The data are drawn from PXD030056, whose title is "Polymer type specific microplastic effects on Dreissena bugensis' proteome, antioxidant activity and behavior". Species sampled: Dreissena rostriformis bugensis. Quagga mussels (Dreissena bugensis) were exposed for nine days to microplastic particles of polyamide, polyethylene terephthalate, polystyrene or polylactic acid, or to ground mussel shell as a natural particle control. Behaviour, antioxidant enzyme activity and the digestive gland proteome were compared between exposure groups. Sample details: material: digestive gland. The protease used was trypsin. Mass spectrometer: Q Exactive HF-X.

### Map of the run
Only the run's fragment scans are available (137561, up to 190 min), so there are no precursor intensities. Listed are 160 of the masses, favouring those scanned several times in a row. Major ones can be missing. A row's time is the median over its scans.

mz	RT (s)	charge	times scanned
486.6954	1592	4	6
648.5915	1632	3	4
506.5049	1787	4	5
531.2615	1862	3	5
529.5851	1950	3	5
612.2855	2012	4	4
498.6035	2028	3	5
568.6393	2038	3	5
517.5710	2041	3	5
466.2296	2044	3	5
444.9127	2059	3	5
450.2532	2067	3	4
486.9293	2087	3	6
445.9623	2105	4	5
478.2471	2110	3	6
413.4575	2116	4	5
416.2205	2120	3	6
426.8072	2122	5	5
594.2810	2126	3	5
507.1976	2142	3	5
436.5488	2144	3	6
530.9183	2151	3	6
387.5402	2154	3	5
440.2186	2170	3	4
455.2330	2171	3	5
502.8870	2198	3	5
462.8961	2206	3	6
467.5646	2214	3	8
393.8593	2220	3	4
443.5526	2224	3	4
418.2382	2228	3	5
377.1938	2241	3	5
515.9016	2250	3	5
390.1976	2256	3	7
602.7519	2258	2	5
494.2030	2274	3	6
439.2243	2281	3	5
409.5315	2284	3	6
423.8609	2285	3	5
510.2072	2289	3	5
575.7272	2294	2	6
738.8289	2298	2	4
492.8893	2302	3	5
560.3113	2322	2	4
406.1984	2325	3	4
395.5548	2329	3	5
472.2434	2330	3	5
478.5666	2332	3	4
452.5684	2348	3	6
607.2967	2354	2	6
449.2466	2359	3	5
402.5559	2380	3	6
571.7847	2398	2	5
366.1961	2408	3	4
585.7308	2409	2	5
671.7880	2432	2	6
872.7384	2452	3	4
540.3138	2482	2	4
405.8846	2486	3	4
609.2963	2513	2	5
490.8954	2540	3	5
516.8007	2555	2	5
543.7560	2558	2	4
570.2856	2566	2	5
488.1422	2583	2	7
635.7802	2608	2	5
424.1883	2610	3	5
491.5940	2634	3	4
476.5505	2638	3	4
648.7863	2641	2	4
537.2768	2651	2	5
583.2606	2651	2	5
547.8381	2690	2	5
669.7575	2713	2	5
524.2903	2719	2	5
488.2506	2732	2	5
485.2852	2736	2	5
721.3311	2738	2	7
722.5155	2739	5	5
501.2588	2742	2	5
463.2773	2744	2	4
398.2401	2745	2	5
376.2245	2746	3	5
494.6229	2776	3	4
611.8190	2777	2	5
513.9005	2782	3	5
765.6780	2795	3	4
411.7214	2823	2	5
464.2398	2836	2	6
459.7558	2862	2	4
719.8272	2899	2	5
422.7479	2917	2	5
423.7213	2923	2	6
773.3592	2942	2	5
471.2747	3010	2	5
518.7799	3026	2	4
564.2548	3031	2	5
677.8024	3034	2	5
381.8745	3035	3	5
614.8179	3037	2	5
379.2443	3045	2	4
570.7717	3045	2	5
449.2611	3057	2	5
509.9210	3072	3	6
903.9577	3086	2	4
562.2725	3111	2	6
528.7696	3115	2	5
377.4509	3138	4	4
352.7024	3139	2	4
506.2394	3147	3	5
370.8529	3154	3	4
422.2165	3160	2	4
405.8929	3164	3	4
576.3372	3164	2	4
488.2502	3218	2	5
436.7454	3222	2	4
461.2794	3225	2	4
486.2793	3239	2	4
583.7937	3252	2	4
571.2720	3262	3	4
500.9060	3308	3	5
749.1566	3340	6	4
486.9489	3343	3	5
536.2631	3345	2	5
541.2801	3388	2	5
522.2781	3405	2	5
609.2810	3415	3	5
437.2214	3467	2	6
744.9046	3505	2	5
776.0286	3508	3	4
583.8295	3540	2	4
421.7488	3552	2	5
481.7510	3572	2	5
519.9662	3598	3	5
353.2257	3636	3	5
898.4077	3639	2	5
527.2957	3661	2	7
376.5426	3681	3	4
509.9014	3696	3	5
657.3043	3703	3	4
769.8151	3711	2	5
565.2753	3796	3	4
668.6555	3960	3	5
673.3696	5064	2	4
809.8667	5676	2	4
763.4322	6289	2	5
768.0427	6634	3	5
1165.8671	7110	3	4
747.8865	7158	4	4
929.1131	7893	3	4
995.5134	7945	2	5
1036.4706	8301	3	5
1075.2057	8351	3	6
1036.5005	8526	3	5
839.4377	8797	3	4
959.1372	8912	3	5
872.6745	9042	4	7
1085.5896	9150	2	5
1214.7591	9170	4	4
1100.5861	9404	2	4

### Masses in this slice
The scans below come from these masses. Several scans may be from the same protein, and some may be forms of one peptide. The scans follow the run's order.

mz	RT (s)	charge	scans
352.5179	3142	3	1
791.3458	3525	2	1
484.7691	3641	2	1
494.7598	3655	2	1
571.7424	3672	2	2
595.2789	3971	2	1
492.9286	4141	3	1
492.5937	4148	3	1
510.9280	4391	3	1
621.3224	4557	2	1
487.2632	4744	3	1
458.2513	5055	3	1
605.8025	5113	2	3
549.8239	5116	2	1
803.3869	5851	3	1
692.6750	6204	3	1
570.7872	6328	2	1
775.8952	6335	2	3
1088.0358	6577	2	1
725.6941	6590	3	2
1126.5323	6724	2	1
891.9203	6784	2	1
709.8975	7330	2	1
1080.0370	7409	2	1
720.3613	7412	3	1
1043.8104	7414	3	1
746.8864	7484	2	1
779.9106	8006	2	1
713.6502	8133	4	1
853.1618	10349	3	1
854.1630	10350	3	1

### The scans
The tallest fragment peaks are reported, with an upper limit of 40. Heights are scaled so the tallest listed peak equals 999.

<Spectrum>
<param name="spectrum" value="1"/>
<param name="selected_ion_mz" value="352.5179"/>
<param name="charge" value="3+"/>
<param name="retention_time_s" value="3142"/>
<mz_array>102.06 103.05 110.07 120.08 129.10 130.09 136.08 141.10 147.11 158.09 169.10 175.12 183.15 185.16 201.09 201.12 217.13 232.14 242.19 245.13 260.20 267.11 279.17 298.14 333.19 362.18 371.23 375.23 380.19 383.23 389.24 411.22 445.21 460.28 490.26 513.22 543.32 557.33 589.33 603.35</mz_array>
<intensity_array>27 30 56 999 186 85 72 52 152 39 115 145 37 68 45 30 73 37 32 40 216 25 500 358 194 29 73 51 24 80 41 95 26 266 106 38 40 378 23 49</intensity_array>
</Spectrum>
Call: NFHNPITGR
Match probability: 45%
From: Uncharacterized protein (DPMN_134386, A0A9D4G1X7, Dreissena polymorpha), if the peptide is right
Marked peaks:
* 175.12 = y1
* 232.14 = y2
* 333.19 = y3
* 543.32 = y5
* 513.22 = b4
* 362.18 = b6 2+
* 158.09 = y1-NH3
* 110.07 = H immonium
* 120.08 = F immonium

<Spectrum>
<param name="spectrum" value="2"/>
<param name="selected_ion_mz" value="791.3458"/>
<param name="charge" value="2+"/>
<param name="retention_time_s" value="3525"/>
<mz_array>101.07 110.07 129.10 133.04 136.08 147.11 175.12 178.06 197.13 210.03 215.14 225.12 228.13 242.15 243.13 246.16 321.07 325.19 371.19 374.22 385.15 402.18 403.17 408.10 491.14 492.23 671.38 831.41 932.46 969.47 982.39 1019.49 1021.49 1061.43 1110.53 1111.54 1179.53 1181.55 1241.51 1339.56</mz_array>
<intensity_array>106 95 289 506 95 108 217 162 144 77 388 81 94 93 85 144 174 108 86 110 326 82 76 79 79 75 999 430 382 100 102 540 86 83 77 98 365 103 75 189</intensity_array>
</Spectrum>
Call: EIC(cam)C(cam)STC(cam)PSLQAR
Match probability: 99%
From: Uncharacterized protein (DPMN_001314, A0A9D4MH27, Dreissena polymorpha)
Marked peaks:
* 175.12 = y1
* 246.16 = y2
* 374.22 = y3
* 671.38 = y6
* 831.41 = y7
* 932.46 = y8
* 1019.49 = y9
* 1179.53 = y10
* 1339.56 = y11
* 243.13 = b2
* 403.17 = b3
* 225.12 = b2-H2O
* 385.15 = b3-H2O
* 215.14 = a2
* 242.15 = internal LQ
* 321.07 = internal C(cam)C(cam)
* 408.10 = internal C(cam)C(cam)S
* 101.07 = Q immonium
* 133.04 = C(cam) immonium

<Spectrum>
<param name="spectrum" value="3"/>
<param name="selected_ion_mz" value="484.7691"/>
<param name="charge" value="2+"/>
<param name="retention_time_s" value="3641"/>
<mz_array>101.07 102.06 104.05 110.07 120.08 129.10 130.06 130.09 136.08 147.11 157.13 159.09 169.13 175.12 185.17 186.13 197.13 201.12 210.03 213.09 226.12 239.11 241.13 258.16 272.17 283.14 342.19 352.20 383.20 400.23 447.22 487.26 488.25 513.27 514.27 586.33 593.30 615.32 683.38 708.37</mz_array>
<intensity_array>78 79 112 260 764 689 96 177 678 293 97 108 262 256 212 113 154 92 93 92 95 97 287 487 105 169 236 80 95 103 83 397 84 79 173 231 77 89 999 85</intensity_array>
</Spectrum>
Call: WVPVSPQR
Match probability: 99%
From: Uncharacterized protein (DPMN_150648, A0A9D4J664, Dreissena polymorpha)
Marked peaks:
* 175.12 = y1
* 400.23 = y3
* 487.26 = y4
* 586.33 = y5
* 683.38 = y6
* 342.19 = y6 2+
* 383.20 = b3
* 258.16 = a2
* 101.07 = Q immonium
* 159.09 = W immonium

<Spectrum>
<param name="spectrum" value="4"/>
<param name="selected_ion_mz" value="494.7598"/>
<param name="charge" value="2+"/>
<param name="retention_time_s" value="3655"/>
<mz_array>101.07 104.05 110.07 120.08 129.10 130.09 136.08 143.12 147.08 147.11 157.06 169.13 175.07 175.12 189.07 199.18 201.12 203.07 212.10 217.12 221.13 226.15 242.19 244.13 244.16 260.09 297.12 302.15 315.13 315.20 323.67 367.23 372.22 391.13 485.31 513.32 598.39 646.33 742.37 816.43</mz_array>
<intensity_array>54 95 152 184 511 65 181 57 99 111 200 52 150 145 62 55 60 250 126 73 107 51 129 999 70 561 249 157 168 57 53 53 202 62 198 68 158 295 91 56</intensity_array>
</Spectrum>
Call: SDGMILKPQ
Match probability: 99%
From: Uncharacterized protein (DPMN_150648, A0A9D4J664, Dreissena polymorpha)
Marked peaks:
* 147.08 = y1
* 244.13 = y2
* 372.22 = y3
* 485.31 = y4
* 598.39 = y5
* 203.07 = b2
* 260.09 = b3
* 391.13 = b4
* 175.07 = a2
* 189.07 = internal GM
* 226.15 = internal KP
* 242.19 = internal LK
* 302.15 = internal GMI
* 101.07 = Q immonium
* 104.05 = M immonium

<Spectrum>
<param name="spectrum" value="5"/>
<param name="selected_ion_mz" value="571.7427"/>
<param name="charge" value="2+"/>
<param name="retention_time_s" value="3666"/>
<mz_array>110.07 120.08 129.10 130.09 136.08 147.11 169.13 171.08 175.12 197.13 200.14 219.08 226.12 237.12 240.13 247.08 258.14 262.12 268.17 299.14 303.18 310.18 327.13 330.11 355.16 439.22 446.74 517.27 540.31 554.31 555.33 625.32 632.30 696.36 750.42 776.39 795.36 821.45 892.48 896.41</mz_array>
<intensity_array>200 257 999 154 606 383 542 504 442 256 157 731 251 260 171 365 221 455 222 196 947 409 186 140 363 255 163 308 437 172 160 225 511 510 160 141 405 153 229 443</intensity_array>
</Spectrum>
Call: DMTYDVDQR
Match probability: 99%
From: Uncharacterized protein (DPMN_134386, A0A9D4G1X7, Dreissena polymorpha)
Marked peaks:
* 175.12 = y1
* 303.18 = y2
* 517.27 = y4
* 632.30 = y5
* 795.36 = y6
* 896.41 = y7
* 247.08 = b2
* 330.11 = b3-H2O
* 219.08 = a2
* 136.08 = Y immonium

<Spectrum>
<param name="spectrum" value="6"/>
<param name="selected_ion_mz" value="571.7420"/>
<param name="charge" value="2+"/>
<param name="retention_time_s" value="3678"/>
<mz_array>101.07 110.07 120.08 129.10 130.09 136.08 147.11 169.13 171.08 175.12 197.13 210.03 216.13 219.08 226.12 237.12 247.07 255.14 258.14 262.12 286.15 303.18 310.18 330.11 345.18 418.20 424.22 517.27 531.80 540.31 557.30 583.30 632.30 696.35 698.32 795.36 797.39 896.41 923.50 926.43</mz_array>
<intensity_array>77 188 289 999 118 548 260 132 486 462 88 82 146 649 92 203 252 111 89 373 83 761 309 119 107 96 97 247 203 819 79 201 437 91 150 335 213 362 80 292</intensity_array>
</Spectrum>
The same precursor as scan 5 and at about the same time. Shared peaks include that scan's b2, y1, y2, y4, y5, y6 and y7.
Call: DMTYDVDQR
Match probability: 99%
From: Uncharacterized protein (DPMN_134386, A0A9D4G1X7, Dreissena polymorpha)
Marked peaks:
* 175.12 = y1
* 303.18 = y2
* 418.20 = y3
* 517.27 = y4
* 632.30 = y5
* 795.36 = y6
* 896.41 = y7
* 247.07 = b2
* 286.15 = y2-NH3
* 330.11 = b3-H2O
* 219.08 = a2
* 101.07 = Q immonium
* 136.08 = Y immonium

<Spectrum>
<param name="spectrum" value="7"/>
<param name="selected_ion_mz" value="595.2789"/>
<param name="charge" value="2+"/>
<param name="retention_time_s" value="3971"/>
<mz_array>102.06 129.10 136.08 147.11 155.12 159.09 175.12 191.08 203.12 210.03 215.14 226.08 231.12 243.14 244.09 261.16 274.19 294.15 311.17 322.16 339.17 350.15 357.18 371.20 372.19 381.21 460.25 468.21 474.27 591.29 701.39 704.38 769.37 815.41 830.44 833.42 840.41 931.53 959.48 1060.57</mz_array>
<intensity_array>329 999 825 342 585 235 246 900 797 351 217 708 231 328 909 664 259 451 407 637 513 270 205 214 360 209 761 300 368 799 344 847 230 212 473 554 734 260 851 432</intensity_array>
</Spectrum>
Call: YWAADTTYAK
Match probability: 90%
From: Uncharacterized protein (DPMN_150648, A0A9D4J664, Dreissena polymorpha)
Marked peaks:
* 147.11 = y1
* 381.21 = y3
* 769.37 = y7
* 840.41 = y8
* 350.15 = b2
* 129.10 = y1-H2O
* 322.16 = a2
* 136.08 = Y immonium
* 159.09 = W immonium
Likely co-fragmented peptide: ENLELMAQNK/2 at m/z 595.30, with b2 244.09, y2 261.16, b3 357.18, y4 460.25, y5 591.29, y6 704.38, y7 833.42

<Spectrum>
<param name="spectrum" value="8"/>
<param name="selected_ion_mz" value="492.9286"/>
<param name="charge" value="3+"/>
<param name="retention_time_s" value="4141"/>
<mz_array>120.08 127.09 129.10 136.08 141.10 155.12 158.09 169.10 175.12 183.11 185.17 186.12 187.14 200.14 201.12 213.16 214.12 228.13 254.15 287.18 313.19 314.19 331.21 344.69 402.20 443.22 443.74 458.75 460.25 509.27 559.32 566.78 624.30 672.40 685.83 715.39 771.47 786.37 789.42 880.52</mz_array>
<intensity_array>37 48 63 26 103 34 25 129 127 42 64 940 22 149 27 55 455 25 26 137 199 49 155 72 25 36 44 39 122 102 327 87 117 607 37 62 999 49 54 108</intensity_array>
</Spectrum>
Call: SDGM(ox)ILKPQFPAR via the M+1 peak
Match probability: 25%
Not ruled out: MKISLDTQEQKR (10%)
From: Uncharacterized protein (DPMN_150648, A0A9D4J664, Dreissena polymorpha), if the peptide is right
Marked peaks (first sequence):
* 175.12 = y1
* 715.39 = y6
* 158.09 = y1-NH3
* 120.08 = F immonium

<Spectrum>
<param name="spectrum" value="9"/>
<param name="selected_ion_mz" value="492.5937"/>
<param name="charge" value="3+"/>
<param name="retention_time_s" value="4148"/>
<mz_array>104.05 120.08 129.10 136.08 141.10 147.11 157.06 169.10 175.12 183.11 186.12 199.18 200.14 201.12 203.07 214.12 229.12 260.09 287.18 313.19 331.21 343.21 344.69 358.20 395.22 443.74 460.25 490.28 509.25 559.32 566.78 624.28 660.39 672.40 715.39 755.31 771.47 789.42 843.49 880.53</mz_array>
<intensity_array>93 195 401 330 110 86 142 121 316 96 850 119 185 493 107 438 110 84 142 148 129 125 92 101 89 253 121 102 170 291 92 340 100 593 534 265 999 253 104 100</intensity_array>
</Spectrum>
Call: SDGM(ox)ILKPQFPAR
Match probability: 99%
From: Uncharacterized protein (DPMN_150648, A0A9D4J664, Dreissena polymorpha)
Marked peaks:
* 175.12 = y1
* 343.21 = y3
* 490.28 = y4
* 715.39 = y6
* 358.20 = y6 2+
* 843.49 = y7
* 203.07 = b2
* 260.09 = b3
* 104.05 = M immonium
* 120.08 = F immonium

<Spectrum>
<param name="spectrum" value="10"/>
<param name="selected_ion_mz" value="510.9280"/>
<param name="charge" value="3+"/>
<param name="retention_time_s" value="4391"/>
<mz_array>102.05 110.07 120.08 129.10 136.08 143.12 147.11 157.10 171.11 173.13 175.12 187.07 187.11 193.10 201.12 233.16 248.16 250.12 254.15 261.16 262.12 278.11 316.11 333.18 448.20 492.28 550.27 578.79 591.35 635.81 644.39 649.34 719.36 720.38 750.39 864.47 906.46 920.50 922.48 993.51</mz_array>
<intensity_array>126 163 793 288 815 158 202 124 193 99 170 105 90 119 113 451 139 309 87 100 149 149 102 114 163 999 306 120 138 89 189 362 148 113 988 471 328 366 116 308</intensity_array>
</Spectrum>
Call: LFNYEGYNINRK
Match probability: 99%
From: Uncharacterized protein (DPMN_134386, A0A9D4G1X7, Dreissena polymorpha)
Marked peaks:
* 147.11 = y1
* 864.47 = y7
* 993.51 = y8
* 578.79 = y9 2+
* 635.81 = y10 2+
* 261.16 = b2
* 129.10 = y1-H2O
* 233.16 = a2
* 102.05 = E immonium
* 120.08 = F immonium
* 136.08 = Y immonium

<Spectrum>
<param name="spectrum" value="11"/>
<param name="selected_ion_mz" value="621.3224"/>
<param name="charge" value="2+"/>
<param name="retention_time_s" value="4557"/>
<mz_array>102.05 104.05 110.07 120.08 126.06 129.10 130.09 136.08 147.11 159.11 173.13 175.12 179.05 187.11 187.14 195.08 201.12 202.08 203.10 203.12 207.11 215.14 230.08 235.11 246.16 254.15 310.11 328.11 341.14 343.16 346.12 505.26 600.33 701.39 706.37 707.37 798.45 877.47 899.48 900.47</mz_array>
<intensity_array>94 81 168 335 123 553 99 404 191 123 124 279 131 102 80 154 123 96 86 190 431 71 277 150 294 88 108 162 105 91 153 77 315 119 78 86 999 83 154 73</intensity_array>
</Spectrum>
Call: NDIGEIPENIK
Match probability: 80%
From: Disease resistance R13L4/SHOC-2-like LRR domain-containing protein (DPMN_183038, A0A9D4DFC6, Dreissena polymorpha), if the peptide is right
Marked peaks:
* 147.11 = y1
* 600.33 = y5
* 899.48 = y8
* 230.08 = b2
* 343.16 = b3
* 129.10 = y1-H2O
* 130.09 = y1-NH3
* 202.08 = a2
* 102.05 = E immonium

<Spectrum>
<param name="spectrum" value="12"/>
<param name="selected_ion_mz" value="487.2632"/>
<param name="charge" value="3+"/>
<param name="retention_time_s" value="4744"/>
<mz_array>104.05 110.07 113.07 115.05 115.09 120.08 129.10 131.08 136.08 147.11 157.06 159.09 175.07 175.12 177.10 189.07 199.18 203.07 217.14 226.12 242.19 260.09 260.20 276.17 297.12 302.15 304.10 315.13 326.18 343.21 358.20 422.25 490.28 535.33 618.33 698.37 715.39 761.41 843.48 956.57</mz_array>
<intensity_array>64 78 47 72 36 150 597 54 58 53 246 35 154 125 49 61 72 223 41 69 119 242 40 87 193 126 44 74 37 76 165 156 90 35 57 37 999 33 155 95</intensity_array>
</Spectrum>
Against scan 9, the neutral mass is about 15.99 Da lighter. The peaks in common include scan 9's b2, b3, y1, y3, y4, y6, y6 2+ and y7.
Call: SDGMILKPQFPAR
Match probability: 99%
From: Uncharacterized protein (DPMN_150648, A0A9D4J664, Dreissena polymorpha)
Marked peaks:
* 175.12 = y1
* 343.21 = y3
* 490.28 = y4
* 618.33 = y5
* 715.39 = y6
* 358.20 = y6 2+
* 843.48 = y7
* 422.25 = y7 2+
* 956.57 = y8
* 535.33 = y9 2+
* 203.07 = b2
* 260.09 = b3
* 326.18 = y3-NH3
* 698.37 = y6-NH3
* 175.07 = a2
* 189.07 = internal GM
* 226.12 = internal PQ
* 242.19 = internal LK
* 302.15 = internal GMI
* 304.10 = internal DGM
* 104.05 = M immonium
* 120.08 = F immonium

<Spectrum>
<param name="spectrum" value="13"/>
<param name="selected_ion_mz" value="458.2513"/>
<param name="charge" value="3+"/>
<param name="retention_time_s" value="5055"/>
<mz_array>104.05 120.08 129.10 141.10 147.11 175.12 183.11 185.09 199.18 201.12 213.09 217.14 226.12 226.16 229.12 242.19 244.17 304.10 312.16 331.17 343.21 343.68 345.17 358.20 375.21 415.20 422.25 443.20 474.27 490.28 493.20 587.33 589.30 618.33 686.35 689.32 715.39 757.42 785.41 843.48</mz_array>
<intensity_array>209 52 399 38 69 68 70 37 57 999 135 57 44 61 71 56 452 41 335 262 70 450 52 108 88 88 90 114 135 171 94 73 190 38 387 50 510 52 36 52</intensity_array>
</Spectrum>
Compared with scan 12, the neutral mass is about 87.04 Da lighter. Shared peaks include that scan's y1, y3, y4, y5, y6, y6 2+, y7 and y7 2+.
Call: DGMILKPQFPAR
Match probability: 99%
From: Uncharacterized protein (DPMN_150648, A0A9D4J664, Dreissena polymorpha)
Marked peaks:
* 175.12 = y1
* 343.21 = y3
* 490.28 = y4
* 618.33 = y5
* 715.39 = y6
* 358.20 = y6 2+
* 843.48 = y7
* 422.25 = y7 2+
* 304.10 = b3
* 104.05 = M immonium
* 120.08 = F immonium

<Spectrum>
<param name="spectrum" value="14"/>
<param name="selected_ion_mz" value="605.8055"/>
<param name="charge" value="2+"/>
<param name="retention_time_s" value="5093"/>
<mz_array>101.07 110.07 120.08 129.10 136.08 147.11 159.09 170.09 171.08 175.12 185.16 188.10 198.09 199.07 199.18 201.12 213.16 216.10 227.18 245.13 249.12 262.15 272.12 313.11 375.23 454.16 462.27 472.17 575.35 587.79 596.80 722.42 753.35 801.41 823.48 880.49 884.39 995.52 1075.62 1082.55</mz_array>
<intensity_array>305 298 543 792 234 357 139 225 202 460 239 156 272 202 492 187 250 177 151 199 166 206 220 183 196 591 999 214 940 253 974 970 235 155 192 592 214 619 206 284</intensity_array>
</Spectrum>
Call: QSDGTFLSLSR
Match probability: 99%
From: Uncharacterized protein (DPMN_134386, A0A9D4G1X7, Dreissena polymorpha)
Marked peaks:
* 175.12 = y1
* 262.15 = y2
* 375.23 = y3
* 462.27 = y4
* 575.35 = y5
* 722.42 = y6
* 880.49 = y8
* 995.52 = y9
* 1082.55 = y10
* 216.10 = b2
* 245.13 = y2-NH3
* 198.09 = b2-H2O
* 199.07 = b2-NH3
* 313.11 = b3-H2O
* 472.17 = b5-NH3
* 101.07 = a1
* 188.10 = a2
* 596.80 = p-H2O 2+
* 201.12 = internal LS
* 249.12 = internal TF
* 120.08 = F immonium

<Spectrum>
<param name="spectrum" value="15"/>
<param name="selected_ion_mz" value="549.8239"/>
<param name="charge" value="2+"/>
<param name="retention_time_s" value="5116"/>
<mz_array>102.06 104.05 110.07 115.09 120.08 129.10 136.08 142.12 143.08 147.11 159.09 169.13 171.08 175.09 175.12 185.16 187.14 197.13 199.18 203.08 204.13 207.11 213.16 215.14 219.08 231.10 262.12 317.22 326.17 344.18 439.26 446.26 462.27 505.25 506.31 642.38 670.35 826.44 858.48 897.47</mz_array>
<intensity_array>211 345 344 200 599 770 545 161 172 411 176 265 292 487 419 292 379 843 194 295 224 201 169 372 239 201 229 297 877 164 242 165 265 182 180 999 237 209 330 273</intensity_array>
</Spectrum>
Call: LTEIPVEIGK
Match probability: 99%
From: Disease resistance R13L4/SHOC-2-like LRR domain-containing protein (DPMN_183038, A0A9D4DFC6, Dreissena polymorpha)
Marked peaks:
* 147.11 = y1
* 204.13 = y2
* 317.22 = y3
* 446.26 = y4
* 642.38 = y6
* 215.14 = b2
* 344.18 = b3
* 129.10 = y1-H2O
* 197.13 = b2-H2O
* 326.17 = b3-H2O
* 439.26 = b4-H2O
* 187.14 = a2
* 102.06 = E immonium

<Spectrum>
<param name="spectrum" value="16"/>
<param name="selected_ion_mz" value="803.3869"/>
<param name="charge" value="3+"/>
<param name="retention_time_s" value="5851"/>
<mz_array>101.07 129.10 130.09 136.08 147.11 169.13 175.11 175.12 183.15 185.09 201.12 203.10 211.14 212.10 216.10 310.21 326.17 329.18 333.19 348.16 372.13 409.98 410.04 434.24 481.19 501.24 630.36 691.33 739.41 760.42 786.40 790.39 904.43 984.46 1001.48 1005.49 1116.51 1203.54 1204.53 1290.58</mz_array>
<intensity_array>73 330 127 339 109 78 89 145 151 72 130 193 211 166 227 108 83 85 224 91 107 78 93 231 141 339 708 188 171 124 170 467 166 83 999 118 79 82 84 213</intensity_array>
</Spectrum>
Call: TTYDPIVSQISSDPNC(cam)PVTGTR
Match probability: 99%
From: Uncharacterized protein (DPMN_001314, A0A9D4MH27, Dreissena polymorpha)
Marked peaks:
* 175.12 = y1
* 333.19 = y3
* 434.24 = y4
* 630.36 = y6
* 904.43 = y8
* 1001.48 = y9
* 501.24 = y9 2+
* 1116.51 = y10
* 1203.54 = y11
* 1290.58 = y12
* 203.10 = b2
* 481.19 = b4
* 691.33 = b6
* 790.39 = b7
* 1005.49 = b9
* 984.46 = y9-NH3
* 185.09 = b2-H2O
* 348.16 = b3-H2O
* 175.11 = a2
* 183.15 = internal PI-CO
* 201.12 = internal IS
* 211.14 = internal PI
* 212.10 = internal PN
* 216.10 = internal SQ
* 310.21 = internal PIV
* 326.17 = internal DPI
* 329.18 = internal SQI
* 372.13 = internal PNC(cam)
* 101.07 = Q immonium
* 136.08 = Y immonium
* 1204.53 = y11 isotope

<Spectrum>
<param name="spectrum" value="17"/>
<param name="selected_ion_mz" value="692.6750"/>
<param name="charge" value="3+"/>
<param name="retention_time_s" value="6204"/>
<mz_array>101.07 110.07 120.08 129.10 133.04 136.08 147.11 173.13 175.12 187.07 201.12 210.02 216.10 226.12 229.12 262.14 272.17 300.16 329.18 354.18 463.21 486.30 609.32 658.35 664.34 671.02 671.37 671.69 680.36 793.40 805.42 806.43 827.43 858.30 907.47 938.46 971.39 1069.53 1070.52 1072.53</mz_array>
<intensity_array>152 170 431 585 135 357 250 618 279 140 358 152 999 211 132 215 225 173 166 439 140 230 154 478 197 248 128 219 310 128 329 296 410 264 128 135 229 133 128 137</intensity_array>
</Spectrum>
Call: SQIPQQLSTC(cam)QFGDLTPR
Match probability: 90%
From: Uncharacterized protein (DPMN_001314, A0A9D4MH27, Dreissena polymorpha)
Marked peaks:
* 175.12 = y1
* 272.17 = y2
* 486.30 = y4
* 658.35 = y6
* 805.42 = y7
* 216.10 = b2
* 329.18 = b3
* 664.34 = b6-H2O
* 354.18 = internal PQQ
* 101.07 = Q immonium
* 120.08 = F immonium
* 133.04 = C(cam) immonium

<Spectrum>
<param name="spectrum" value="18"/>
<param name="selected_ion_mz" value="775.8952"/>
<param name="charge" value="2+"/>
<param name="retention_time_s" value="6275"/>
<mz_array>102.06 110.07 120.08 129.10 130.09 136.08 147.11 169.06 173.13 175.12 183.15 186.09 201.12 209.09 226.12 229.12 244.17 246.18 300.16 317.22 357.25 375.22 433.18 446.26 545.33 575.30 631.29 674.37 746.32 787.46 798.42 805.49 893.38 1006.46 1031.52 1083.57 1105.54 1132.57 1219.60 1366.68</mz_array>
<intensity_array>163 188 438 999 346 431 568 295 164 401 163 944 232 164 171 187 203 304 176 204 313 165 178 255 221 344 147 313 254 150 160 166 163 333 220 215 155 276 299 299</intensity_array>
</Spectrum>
Call: (pyro)-QNGGKYEFVVEAVK
Match probability: 99%
From: Uncharacterized protein (DPMN_150648, A0A9D4J664, Dreissena polymorpha)
Marked peaks:
* 147.11 = y1
* 246.18 = y2
* 317.22 = y3
* 446.26 = y4
* 545.33 = y5
* 1083.57 = y9
* 631.29 = b6
* 1006.46 = b9
* 1105.54 = b10
* 129.10 = y1-H2O
* 130.09 = y1-NH3
* 300.16 = internal VEA
* 102.06 = E immonium
* 120.08 = F immonium
* 136.08 = Y immonium
Likely co-fragmented peptide: GQFSTDELVAEVEK/2 at m/z 776.38, with b2 186.09, y3 375.22, y5 575.30, y6 674.37, y7 787.46, y9 1031.52, y10 1132.57, y11 1219.60, y12 1366.68

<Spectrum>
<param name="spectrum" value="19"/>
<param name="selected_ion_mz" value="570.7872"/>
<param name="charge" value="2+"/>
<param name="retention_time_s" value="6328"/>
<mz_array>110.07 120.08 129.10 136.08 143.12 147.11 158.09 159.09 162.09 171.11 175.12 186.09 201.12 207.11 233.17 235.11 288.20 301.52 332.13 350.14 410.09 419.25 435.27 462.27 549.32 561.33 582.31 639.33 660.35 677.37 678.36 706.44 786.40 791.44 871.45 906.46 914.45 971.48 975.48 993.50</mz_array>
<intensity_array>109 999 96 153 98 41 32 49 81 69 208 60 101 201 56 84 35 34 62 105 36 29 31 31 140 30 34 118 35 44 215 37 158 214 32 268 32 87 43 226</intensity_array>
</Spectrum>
Call: FSDLENFIR
Match probability: 99%
From: Uncharacterized protein (DPMN_134386, A0A9D4G1X7, Dreissena polymorpha)
Marked peaks:
* 175.12 = y1
* 288.20 = y2
* 435.27 = y3
* 549.32 = y4
* 678.36 = y5
* 791.44 = y6
* 906.46 = y7
* 993.50 = y8
* 235.11 = b2
* 350.14 = b3
* 158.09 = y1-NH3
* 660.35 = y5-H2O
* 975.48 = y8-H2O
* 332.13 = b3-H2O
* 207.11 = a2
* 120.08 = F immonium

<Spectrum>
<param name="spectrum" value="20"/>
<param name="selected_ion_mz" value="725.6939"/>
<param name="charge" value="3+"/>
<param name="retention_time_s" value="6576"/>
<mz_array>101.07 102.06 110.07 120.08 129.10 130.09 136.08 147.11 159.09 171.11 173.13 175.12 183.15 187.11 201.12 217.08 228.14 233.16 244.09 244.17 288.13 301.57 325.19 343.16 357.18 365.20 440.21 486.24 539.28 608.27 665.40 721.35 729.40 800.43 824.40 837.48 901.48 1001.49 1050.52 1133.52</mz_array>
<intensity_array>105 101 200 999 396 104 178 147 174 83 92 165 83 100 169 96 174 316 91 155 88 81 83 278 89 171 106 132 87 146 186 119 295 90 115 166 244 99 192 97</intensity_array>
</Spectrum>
Call: VQDITWTDDTVTAPLM(ox)GAPK
Match probability: 90%
From: Uncharacterized protein (DPMN_150648, A0A9D4J664, Dreissena polymorpha)
Marked peaks:
* 147.11 = y1
* 244.17 = y2
* 729.40 = y7
* 365.20 = y7 2+
* 901.48 = y9
* 228.14 = b2
* 343.16 = b3
* 129.10 = y1-H2O
* 130.09 = y1-NH3
* 665.40 = y7-CH4SO
* 837.48 = y9-CH4SO
* 539.28 = b5-H2O
* 357.18 = internal QDI
* 486.24 = internal PLM(ox)GA
* 101.07 = Q immonium
* 159.09 = W immonium

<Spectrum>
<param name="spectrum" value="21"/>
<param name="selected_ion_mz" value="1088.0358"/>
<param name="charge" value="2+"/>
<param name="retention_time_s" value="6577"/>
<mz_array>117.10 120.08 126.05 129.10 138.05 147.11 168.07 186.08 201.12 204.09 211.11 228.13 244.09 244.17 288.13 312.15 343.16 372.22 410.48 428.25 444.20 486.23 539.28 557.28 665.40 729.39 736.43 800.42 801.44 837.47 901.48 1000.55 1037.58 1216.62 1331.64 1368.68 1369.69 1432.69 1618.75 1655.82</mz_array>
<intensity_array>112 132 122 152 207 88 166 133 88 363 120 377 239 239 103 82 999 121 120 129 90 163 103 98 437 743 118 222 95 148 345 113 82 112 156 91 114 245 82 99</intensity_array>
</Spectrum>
Same neutral mass as scan 20, at another charge and at about the same time. Recurring here: that scan's b2, b3, y1, y2, y7 and y9.
Call: VQDITWTDDTVTAPLM(ox)GAPK
Match probability: 99%
From: Uncharacterized protein (DPMN_150648, A0A9D4J664, Dreissena polymorpha)
Marked peaks:
* 147.11 = y1
* 244.17 = y2
* 372.22 = y4
* 729.39 = y7
* 800.42 = y8
* 901.48 = y9
* 1000.55 = y10
* 1216.62 = y12
* 1331.64 = y13
* 1432.69 = y14
* 1618.75 = y15
* 228.13 = b2
* 343.16 = b3
* 557.28 = b5
* 129.10 = y1-H2O
* 736.43 = y8-CH4SO
* 837.47 = y9-CH4SO
* 1655.82 = y16-CH4SO
* 211.11 = b2-NH3
* 539.28 = b5-H2O
* 201.12 = internal TV
* 244.09 = internal QD
* 288.13 = internal TW
* 486.23 = internal PLM(ox)GA

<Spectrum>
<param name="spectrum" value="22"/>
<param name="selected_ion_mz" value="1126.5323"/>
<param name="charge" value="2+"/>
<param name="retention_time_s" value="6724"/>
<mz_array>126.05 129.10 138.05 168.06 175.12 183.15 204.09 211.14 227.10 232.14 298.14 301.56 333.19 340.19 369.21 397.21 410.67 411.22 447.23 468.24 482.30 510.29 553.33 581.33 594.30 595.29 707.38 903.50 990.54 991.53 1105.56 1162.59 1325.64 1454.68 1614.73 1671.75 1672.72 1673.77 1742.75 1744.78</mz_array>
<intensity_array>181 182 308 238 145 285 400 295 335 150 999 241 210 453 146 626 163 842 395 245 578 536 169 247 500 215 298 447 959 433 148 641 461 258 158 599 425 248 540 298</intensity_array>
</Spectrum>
Call: LPEAVAGC(cam)EYGDSPVLFNTGR
Match probability: 99%
From: Uncharacterized protein (DPMN_001314, A0A9D4MH27, Dreissena polymorpha)
Marked peaks:
* 175.12 = y1
* 232.14 = y2
* 333.19 = y3
* 447.23 = y4
* 594.30 = y5
* 707.38 = y6
* 903.50 = y8
* 990.54 = y9
* 1105.56 = y10
* 1162.59 = y11
* 1325.64 = y12
* 1454.68 = y13
* 1614.73 = y14
* 1671.75 = y15
* 1742.75 = y16
* 211.14 = b2
* 340.19 = b3
* 411.22 = b4
* 510.29 = b5
* 581.33 = b6
* 183.15 = a2
* 482.30 = a5
* 553.33 = a6
* 227.10 = internal PE
* 298.14 = internal PEA
* 397.21 = internal PEAV
* 468.24 = internal PEAVA

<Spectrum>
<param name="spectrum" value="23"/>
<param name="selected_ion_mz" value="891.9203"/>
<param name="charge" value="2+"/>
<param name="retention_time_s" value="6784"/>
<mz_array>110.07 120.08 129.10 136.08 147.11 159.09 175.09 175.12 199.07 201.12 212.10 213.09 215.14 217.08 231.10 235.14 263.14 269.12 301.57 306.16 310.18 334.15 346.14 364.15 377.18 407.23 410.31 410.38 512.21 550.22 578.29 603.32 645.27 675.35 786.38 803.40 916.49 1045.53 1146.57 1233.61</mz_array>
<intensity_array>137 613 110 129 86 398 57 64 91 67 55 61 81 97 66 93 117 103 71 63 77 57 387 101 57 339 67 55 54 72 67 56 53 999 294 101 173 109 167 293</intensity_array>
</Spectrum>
Call: DTFWSTE(me)VQPGNPYK
Match probability: 35%
From: Uncharacterized protein (DPMN_150648, A0A9D4J664, Dreissena polymorpha), if the peptide is right
Marked peaks:
* 147.11 = y1
* 310.18 = y2
* 407.23 = y3
* 578.29 = y5
* 675.35 = y6
* 803.40 = y7
* 1045.53 = y9
* 1146.57 = y10
* 1233.61 = y11
* 217.08 = b2
* 364.15 = b3
* 550.22 = b4
* 129.10 = y1-H2O
* 786.38 = y7-NH3
* 199.07 = b2-H2O
* 346.14 = b3-H2O
* 212.10 = internal NP
* 269.12 = internal PGN
* 306.16 = internal FW-CO
* 334.15 = internal FW
* 120.08 = F immonium
* 136.08 = Y immonium
* 159.09 = W immonium

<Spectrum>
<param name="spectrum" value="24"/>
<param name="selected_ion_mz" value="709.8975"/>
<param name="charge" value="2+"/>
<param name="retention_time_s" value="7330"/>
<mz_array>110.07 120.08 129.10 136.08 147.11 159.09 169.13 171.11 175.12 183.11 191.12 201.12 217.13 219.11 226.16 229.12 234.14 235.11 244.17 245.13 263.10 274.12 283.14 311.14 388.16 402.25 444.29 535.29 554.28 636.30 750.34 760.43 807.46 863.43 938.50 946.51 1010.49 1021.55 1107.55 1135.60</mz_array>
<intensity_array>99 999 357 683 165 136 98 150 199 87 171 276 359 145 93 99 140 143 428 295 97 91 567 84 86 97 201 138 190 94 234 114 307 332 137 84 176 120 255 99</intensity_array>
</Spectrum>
Call: LGLNDVSLSYLPK
Match probability: 99%
From: Disease resistance R13L4/SHOC-2-like LRR domain-containing protein (DPMN_183038, A0A9D4DFC6, Dreissena polymorpha)
Marked peaks:
* 147.11 = y1
* 244.17 = y2
* 807.46 = y7
* 1021.55 = y9
* 1135.60 = y10
* 171.11 = b2
* 129.10 = y1-H2O
* 226.16 = y2-H2O
* 136.08 = Y immonium

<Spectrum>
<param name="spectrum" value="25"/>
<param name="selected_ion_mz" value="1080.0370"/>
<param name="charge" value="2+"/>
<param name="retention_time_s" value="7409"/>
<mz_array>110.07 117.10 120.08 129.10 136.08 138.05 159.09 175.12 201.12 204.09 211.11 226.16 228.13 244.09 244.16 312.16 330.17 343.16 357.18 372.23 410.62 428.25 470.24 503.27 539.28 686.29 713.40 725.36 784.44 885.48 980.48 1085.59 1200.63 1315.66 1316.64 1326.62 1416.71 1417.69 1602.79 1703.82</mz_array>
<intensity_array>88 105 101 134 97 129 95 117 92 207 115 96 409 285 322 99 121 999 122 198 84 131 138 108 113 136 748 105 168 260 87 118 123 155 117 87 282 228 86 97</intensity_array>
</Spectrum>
Relative to scan 21, this peptide measures about 16.00 Da lighter. The peaks in common include that scan's b2, b3, y2 and y4. Moved by the same mass: that scan's y7 to 713.40, y8 to 784.44, y9 to 885.48, y12 to 1200.63, y13 to 1315.66.
Call: VQDITWTDDTVTAPLMGAPK
Match probability: 99%
From: Uncharacterized protein (DPMN_150648, A0A9D4J664, Dreissena polymorpha)
Marked peaks:
* 244.16 = y2
* 372.23 = y4
* 503.27 = y5
* 713.40 = y7
* 784.44 = y8
* 885.48 = y9
* 1085.59 = y11
* 1200.63 = y12
* 1315.66 = y13
* 1416.71 = y14
* 1602.79 = y15
* 1703.82 = y16
* 228.13 = b2
* 343.16 = b3
* 129.10 = y1-H2O
* 226.16 = y2-H2O
* 211.11 = b2-NH3
* 539.28 = b5-H2O
* 725.36 = b6-H2O
* 201.12 = internal TV
* 244.09 = internal QD
* 312.16 = internal DIT-H2O
* 330.17 = internal DIT
* 357.18 = internal QDI
* 470.24 = internal PLMGA
* 159.09 = W immonium

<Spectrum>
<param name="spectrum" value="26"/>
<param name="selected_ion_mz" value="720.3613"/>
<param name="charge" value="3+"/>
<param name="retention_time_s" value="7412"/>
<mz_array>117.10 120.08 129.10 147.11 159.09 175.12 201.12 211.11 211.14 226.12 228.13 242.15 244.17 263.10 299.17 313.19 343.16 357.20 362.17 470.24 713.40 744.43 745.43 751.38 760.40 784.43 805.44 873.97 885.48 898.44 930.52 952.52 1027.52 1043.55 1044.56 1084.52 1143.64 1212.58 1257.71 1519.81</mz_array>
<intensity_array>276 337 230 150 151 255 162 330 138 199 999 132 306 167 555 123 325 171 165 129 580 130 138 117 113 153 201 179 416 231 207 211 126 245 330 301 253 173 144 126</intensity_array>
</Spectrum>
The same neutral mass as scan 25, in a different charge state and at about the same time. Shared peaks include scan 25's b2, b3, y2, y7, y8 and y9.
Call: VQDITWTDDTVTAPLMGAPK
Match probability: 90%
From: Uncharacterized protein (DPMN_150648, A0A9D4J664, Dreissena polymorpha)
Marked peaks:
* 147.11 = y1
* 244.17 = y2
* 713.40 = y7
* 357.20 = y7 2+
* 784.43 = y8
* 885.48 = y9
* 228.13 = b2
* 343.16 = b3
* 129.10 = y1-H2O
* 211.11 = b2-NH3
* 226.12 = internal GAP
* 470.24 = internal PLMGA
* 159.09 = W immonium

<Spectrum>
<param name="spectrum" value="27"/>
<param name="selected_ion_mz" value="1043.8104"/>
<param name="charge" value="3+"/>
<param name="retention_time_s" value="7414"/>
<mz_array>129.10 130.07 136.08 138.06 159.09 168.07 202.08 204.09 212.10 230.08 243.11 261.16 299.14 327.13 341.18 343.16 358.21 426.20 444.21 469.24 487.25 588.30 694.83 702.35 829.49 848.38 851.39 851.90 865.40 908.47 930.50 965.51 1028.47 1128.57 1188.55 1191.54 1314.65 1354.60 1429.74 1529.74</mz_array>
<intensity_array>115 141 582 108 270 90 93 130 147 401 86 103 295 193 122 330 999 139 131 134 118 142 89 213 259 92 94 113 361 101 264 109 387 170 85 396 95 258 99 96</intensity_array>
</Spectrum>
Call: NDLTITHLGYWTDNGAYYYYNTEPDK via the M+2 peak
Match probability: 80%
Not ruled out: NDLTITHLGYWTDN(deam)GAYYYYNTEPDK via the M+1 peak (5%)
From: Uncharacterized protein (DPMN_150648, A0A9D4J664, Dreissena polymorpha)
Marked peaks (first sequence):
* 230.08 = b2
* 343.16 = b3
* 444.21 = b4
* 908.47 = b8
* 965.51 = b9
* 1128.57 = b10
* 1314.65 = b11
* 851.39 = b15 2+
* 129.10 = y1-H2O
* 341.18 = y3-H2O
* 848.38 = y7-H2O
* 426.20 = b4-H2O
* 202.08 = a2
* 243.11 = internal NGA
* 136.08 = Y immonium
* 159.09 = W immonium
* 851.90 = b15 2+ isotope

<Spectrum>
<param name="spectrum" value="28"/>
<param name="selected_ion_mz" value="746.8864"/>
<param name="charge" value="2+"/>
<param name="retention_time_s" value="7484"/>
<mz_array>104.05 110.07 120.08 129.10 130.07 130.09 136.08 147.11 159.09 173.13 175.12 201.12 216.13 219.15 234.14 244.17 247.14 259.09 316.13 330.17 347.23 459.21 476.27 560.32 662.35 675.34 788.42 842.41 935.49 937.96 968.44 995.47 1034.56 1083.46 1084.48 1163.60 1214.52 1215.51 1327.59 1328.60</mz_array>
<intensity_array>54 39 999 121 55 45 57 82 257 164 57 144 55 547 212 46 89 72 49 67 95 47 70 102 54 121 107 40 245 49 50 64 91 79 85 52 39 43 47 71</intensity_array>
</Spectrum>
Call: SLEEVFLDANSIR
Match probability: 99%
From: Disease resistance R13L4/SHOC-2-like LRR domain-containing protein (DPMN_183038, A0A9D4DFC6, Dreissena polymorpha)
Marked peaks:
* 175.12 = y1
* 560.32 = y5
* 675.34 = y6
* 788.42 = y7
* 935.49 = y8
* 1034.56 = y9
* 1163.60 = y10
* 201.12 = b2
* 330.17 = b3
* 459.21 = b4
* 173.13 = a2
* 219.15 = internal VF-CO
* 247.14 = internal VF
* 259.09 = internal EE
* 120.08 = F immonium

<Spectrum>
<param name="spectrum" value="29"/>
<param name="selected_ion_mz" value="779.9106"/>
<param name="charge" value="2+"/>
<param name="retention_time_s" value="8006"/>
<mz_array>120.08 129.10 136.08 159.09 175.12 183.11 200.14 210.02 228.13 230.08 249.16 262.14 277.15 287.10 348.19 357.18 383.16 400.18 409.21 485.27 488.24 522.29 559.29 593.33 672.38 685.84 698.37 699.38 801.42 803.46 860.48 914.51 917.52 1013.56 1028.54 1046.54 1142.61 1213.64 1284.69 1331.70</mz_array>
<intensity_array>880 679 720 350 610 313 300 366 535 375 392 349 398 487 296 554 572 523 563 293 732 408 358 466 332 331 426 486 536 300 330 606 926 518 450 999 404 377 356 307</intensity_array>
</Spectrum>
Call: LNDGIEGGPLAIFDK
Match probability: 99%
From: Uncharacterized protein (DPMN_150648, A0A9D4J664, Dreissena polymorpha)
Marked peaks:
* 262.14 = y2
* 409.21 = y3
* 522.29 = y4
* 593.33 = y5
* 803.46 = y7
* 860.48 = y8
* 917.52 = y9
* 1046.54 = y10
* 1331.70 = y13
* 228.13 = b2
* 400.18 = b4
* 129.10 = y1-H2O
* 1028.54 = y10-H2O
* 1142.61 = y11-NH3
* 383.16 = b4-NH3
* 200.14 = a2
* 230.08 = internal ND
* 287.10 = internal NDG
* 357.18 = internal GIEG
* 120.08 = F immonium

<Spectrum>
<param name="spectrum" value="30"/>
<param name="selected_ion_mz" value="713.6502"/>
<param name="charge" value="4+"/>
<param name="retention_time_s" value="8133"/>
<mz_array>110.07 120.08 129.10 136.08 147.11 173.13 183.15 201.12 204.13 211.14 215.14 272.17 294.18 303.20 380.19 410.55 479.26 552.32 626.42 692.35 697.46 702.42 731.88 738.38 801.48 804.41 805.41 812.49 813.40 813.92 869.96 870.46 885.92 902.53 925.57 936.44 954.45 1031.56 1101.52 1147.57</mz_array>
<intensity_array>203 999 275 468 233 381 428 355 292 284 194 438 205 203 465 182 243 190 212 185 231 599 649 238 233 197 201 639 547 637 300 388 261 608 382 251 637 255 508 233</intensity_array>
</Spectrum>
Call: ELHVLDVSGNRLEYLPITVTNLNLK via the M+1 peak
Match probability: 90%
From: Disease resistance R13L4/SHOC-2-like LRR domain-containing protein (DPMN_183038, A0A9D4DFC6, Dreissena polymorpha)
Marked peaks:
* 147.11 = y1
* 702.42 = y6
* 801.48 = y7
* 902.53 = y8
* 380.19 = b3
* 479.26 = b4
* 731.88 = b13 2+
* 869.96 = b15 2+
* 129.10 = y1-H2O
* 804.41 = b14-H2O 2+
* 215.14 = a2
* 110.07 = H immonium
* 136.08 = Y immonium
* 870.46 = b15 2+ isotope

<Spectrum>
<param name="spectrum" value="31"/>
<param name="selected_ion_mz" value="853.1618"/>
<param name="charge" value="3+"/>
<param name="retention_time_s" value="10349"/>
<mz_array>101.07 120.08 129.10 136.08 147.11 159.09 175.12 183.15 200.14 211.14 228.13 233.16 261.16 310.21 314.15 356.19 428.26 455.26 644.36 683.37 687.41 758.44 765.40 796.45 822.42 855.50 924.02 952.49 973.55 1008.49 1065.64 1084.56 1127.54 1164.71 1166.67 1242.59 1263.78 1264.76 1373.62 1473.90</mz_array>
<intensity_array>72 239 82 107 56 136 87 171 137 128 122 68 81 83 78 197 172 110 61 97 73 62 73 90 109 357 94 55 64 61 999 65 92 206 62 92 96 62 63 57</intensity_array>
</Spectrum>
Call: NLQVLDISSNPLVVPLPAGITQLR
Match probability: 99%
From: Disease resistance R13L4/SHOC-2-like LRR domain-containing protein (DPMN_183038, A0A9D4DFC6, Dreissena polymorpha)
Marked peaks:
* 175.12 = y1
* 687.41 = y6
* 758.44 = y7
* 855.50 = y8
* 428.26 = y8 2+
* 1065.64 = y10
* 1164.71 = y11
* 1263.78 = y12
* 1473.90 = y14
* 228.13 = b2
* 356.19 = b3
* 455.26 = b4
* 683.37 = b6
* 796.45 = b7
* 1084.56 = b10
* 952.49 = b9-H2O
* 200.14 = a2
* 183.15 = internal PL-CO
* 211.14 = internal PL
* 310.21 = internal PLV
* 101.07 = Q immonium

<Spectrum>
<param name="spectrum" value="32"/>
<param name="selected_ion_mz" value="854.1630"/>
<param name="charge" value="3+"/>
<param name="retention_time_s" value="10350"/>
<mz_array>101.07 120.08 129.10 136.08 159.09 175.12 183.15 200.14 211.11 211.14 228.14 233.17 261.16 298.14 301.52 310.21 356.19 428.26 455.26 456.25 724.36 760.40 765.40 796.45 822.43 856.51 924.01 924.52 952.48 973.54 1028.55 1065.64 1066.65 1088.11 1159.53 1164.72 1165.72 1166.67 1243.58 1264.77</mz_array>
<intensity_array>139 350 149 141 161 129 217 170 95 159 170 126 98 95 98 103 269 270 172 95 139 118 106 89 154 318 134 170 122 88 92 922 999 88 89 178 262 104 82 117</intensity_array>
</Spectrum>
Call: NLQVLDISSNPLVVPLPAGITQLR via the M+3 peak
Match probability: 85%
Not ruled out: NLQVLDISSN(deam)PLVVPLPAGITQLR via the M+2 peak (5%)
From: Disease resistance R13L4/SHOC-2-like LRR domain-containing protein (DPMN_183038, A0A9D4DFC6, Dreissena polymorpha)
Marked peaks (first sequence):
* 175.12 = y1
* 428.26 = y8 2+
* 1065.64 = y10
* 1164.72 = y11
* 228.14 = b2
* 356.19 = b3
* 455.26 = b4
* 796.45 = b7
* 211.11 = b2-NH3
* 200.14 = a2
* 310.21 = internal PLV
* 101.07 = Q immonium
* 1066.65 = y10 isotope
* 1165.72 = y11 isotope

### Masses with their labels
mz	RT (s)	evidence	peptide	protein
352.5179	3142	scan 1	NFHNPITGR (only a guess)	Uncharacterized protein (A0A9D4G1X7), if the peptide is right
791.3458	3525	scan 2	EIC(cam)C(cam)STC(cam)PSLQAR	Uncharacterized protein (A0A9D4MH27)
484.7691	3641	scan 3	WVPVSPQR	Uncharacterized protein (A0A9D4J664)
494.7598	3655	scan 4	SDGMILKPQ	Uncharacterized protein (A0A9D4J664)
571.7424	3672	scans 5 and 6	DMTYDVDQR	Uncharacterized protein (A0A9D4G1X7)
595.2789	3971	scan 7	YWAADTTYAK	Uncharacterized protein (A0A9D4J664)
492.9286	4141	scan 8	SDGM(ox)ILKPQFPAR via the M+1 peak (only a guess)	Uncharacterized protein (A0A9D4J664), if the peptide is right
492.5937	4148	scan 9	SDGM(ox)ILKPQFPAR	Uncharacterized protein (A0A9D4J664)
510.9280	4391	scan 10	LFNYEGYNINRK	Uncharacterized protein (A0A9D4G1X7)
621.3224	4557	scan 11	NDIGEIPENIK (uncertain)	Disease resistance R13L4/SHOC-2-like LRR domain-containing protein (A0A9D4DFC6), if the peptide is right
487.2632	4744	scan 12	SDGMILKPQFPAR	Uncharacterized protein (A0A9D4J664)
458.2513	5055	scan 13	DGMILKPQFPAR	Uncharacterized protein (A0A9D4J664)
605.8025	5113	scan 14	QSDGTFLSLSR	Uncharacterized protein (A0A9D4G1X7)
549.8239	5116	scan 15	LTEIPVEIGK	Disease resistance R13L4/SHOC-2-like LRR domain-containing protein (A0A9D4DFC6)
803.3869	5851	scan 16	TTYDPIVSQISSDPNC(cam)PVTGTR	Uncharacterized protein (A0A9D4MH27)
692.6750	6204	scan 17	SQIPQQLSTC(cam)QFGDLTPR	Uncharacterized protein (A0A9D4MH27)
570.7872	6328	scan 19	FSDLENFIR	Uncharacterized protein (A0A9D4G1X7)
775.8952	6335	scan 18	(pyro)-QNGGKYEFVVEAVK	Uncharacterized protein (A0A9D4J664)
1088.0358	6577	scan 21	VQDITWTDDTVTAPLM(ox)GAPK	Uncharacterized protein (A0A9D4J664)
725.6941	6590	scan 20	VQDITWTDDTVTAPLM(ox)GAPK	Uncharacterized protein (A0A9D4J664)
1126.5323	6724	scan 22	LPEAVAGC(cam)EYGDSPVLFNTGR	Uncharacterized protein (A0A9D4MH27)
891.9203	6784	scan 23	DTFWSTE(me)VQPGNPYK (only a guess)	Uncharacterized protein (A0A9D4J664), if the peptide is right
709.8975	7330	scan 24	LGLNDVSLSYLPK	Disease resistance R13L4/SHOC-2-like LRR domain-containing protein (A0A9D4DFC6)
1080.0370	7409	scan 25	VQDITWTDDTVTAPLMGAPK	Uncharacterized protein (A0A9D4J664)
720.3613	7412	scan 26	VQDITWTDDTVTAPLMGAPK	Uncharacterized protein (A0A9D4J664)
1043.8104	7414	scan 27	NDLTITHLGYWTDNGAYYYYNTEPDK via the M+2 peak (uncertain)	Uncharacterized protein (A0A9D4J664)
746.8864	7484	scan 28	SLEEVFLDANSIR	Disease resistance R13L4/SHOC-2-like LRR domain-containing protein (A0A9D4DFC6)
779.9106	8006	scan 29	LNDGIEGGPLAIFDK	Uncharacterized protein (A0A9D4J664)
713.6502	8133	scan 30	ELHVLDVSGNRLEYLPITVTNLNLK via the M+1 peak	Disease resistance R13L4/SHOC-2-like LRR domain-containing protein (A0A9D4DFC6)
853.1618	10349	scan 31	NLQVLDISSNPLVVPLPAGITQLR	Disease resistance R13L4/SHOC-2-like LRR domain-containing protein (A0A9D4DFC6)
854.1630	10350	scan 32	NLQVLDISSNPLVVPLPAGITQLR via the M+3 peak	Disease resistance R13L4/SHOC-2-like LRR domain-containing protein (A0A9D4DFC6)

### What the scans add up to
- Scans 2, 16, 17 and 22: 4 peptides of Uncharacterized protein (DPMN_001314, A0A9D4MH27, Dreissena polymorpha). These scans cover residues 401-422, 502-519 and 584-617 of its 657 residues.
- Scans 3, 4, 7, 9, 12, 13, 18, 20, 21, 25, 26, 27 and 29: 9 peptides of Uncharacterized protein (DPMN_150648, A0A9D4J664, Dreissena polymorpha). These scans cover residues 191-205, 281-306, 375-398, 570-582 and 700-727 of its 767 residues. Scans 8 and 23 may belong here too.
- Scans 5, 6, 10, 14 and 19: 4 peptides of Uncharacterized protein (DPMN_134386, A0A9D4G1X7, Dreissena polymorpha). These scans cover residues 26-34, 65-76, 79-89 and 299-307 of its 486 residues. Scan 1 may belong here too.
- Scans 15, 24, 28, 30, 31 and 32: 5 peptides of Disease resistance R13L4/SHOC-2-like LRR domain-containing protein (DPMN_183038, A0A9D4DFC6, Dreissena polymorpha). These scans cover residues 38-50, 107-130, 135-147, 326-335 and 361-385 of its 732 residues. Scan 11 may belong here too.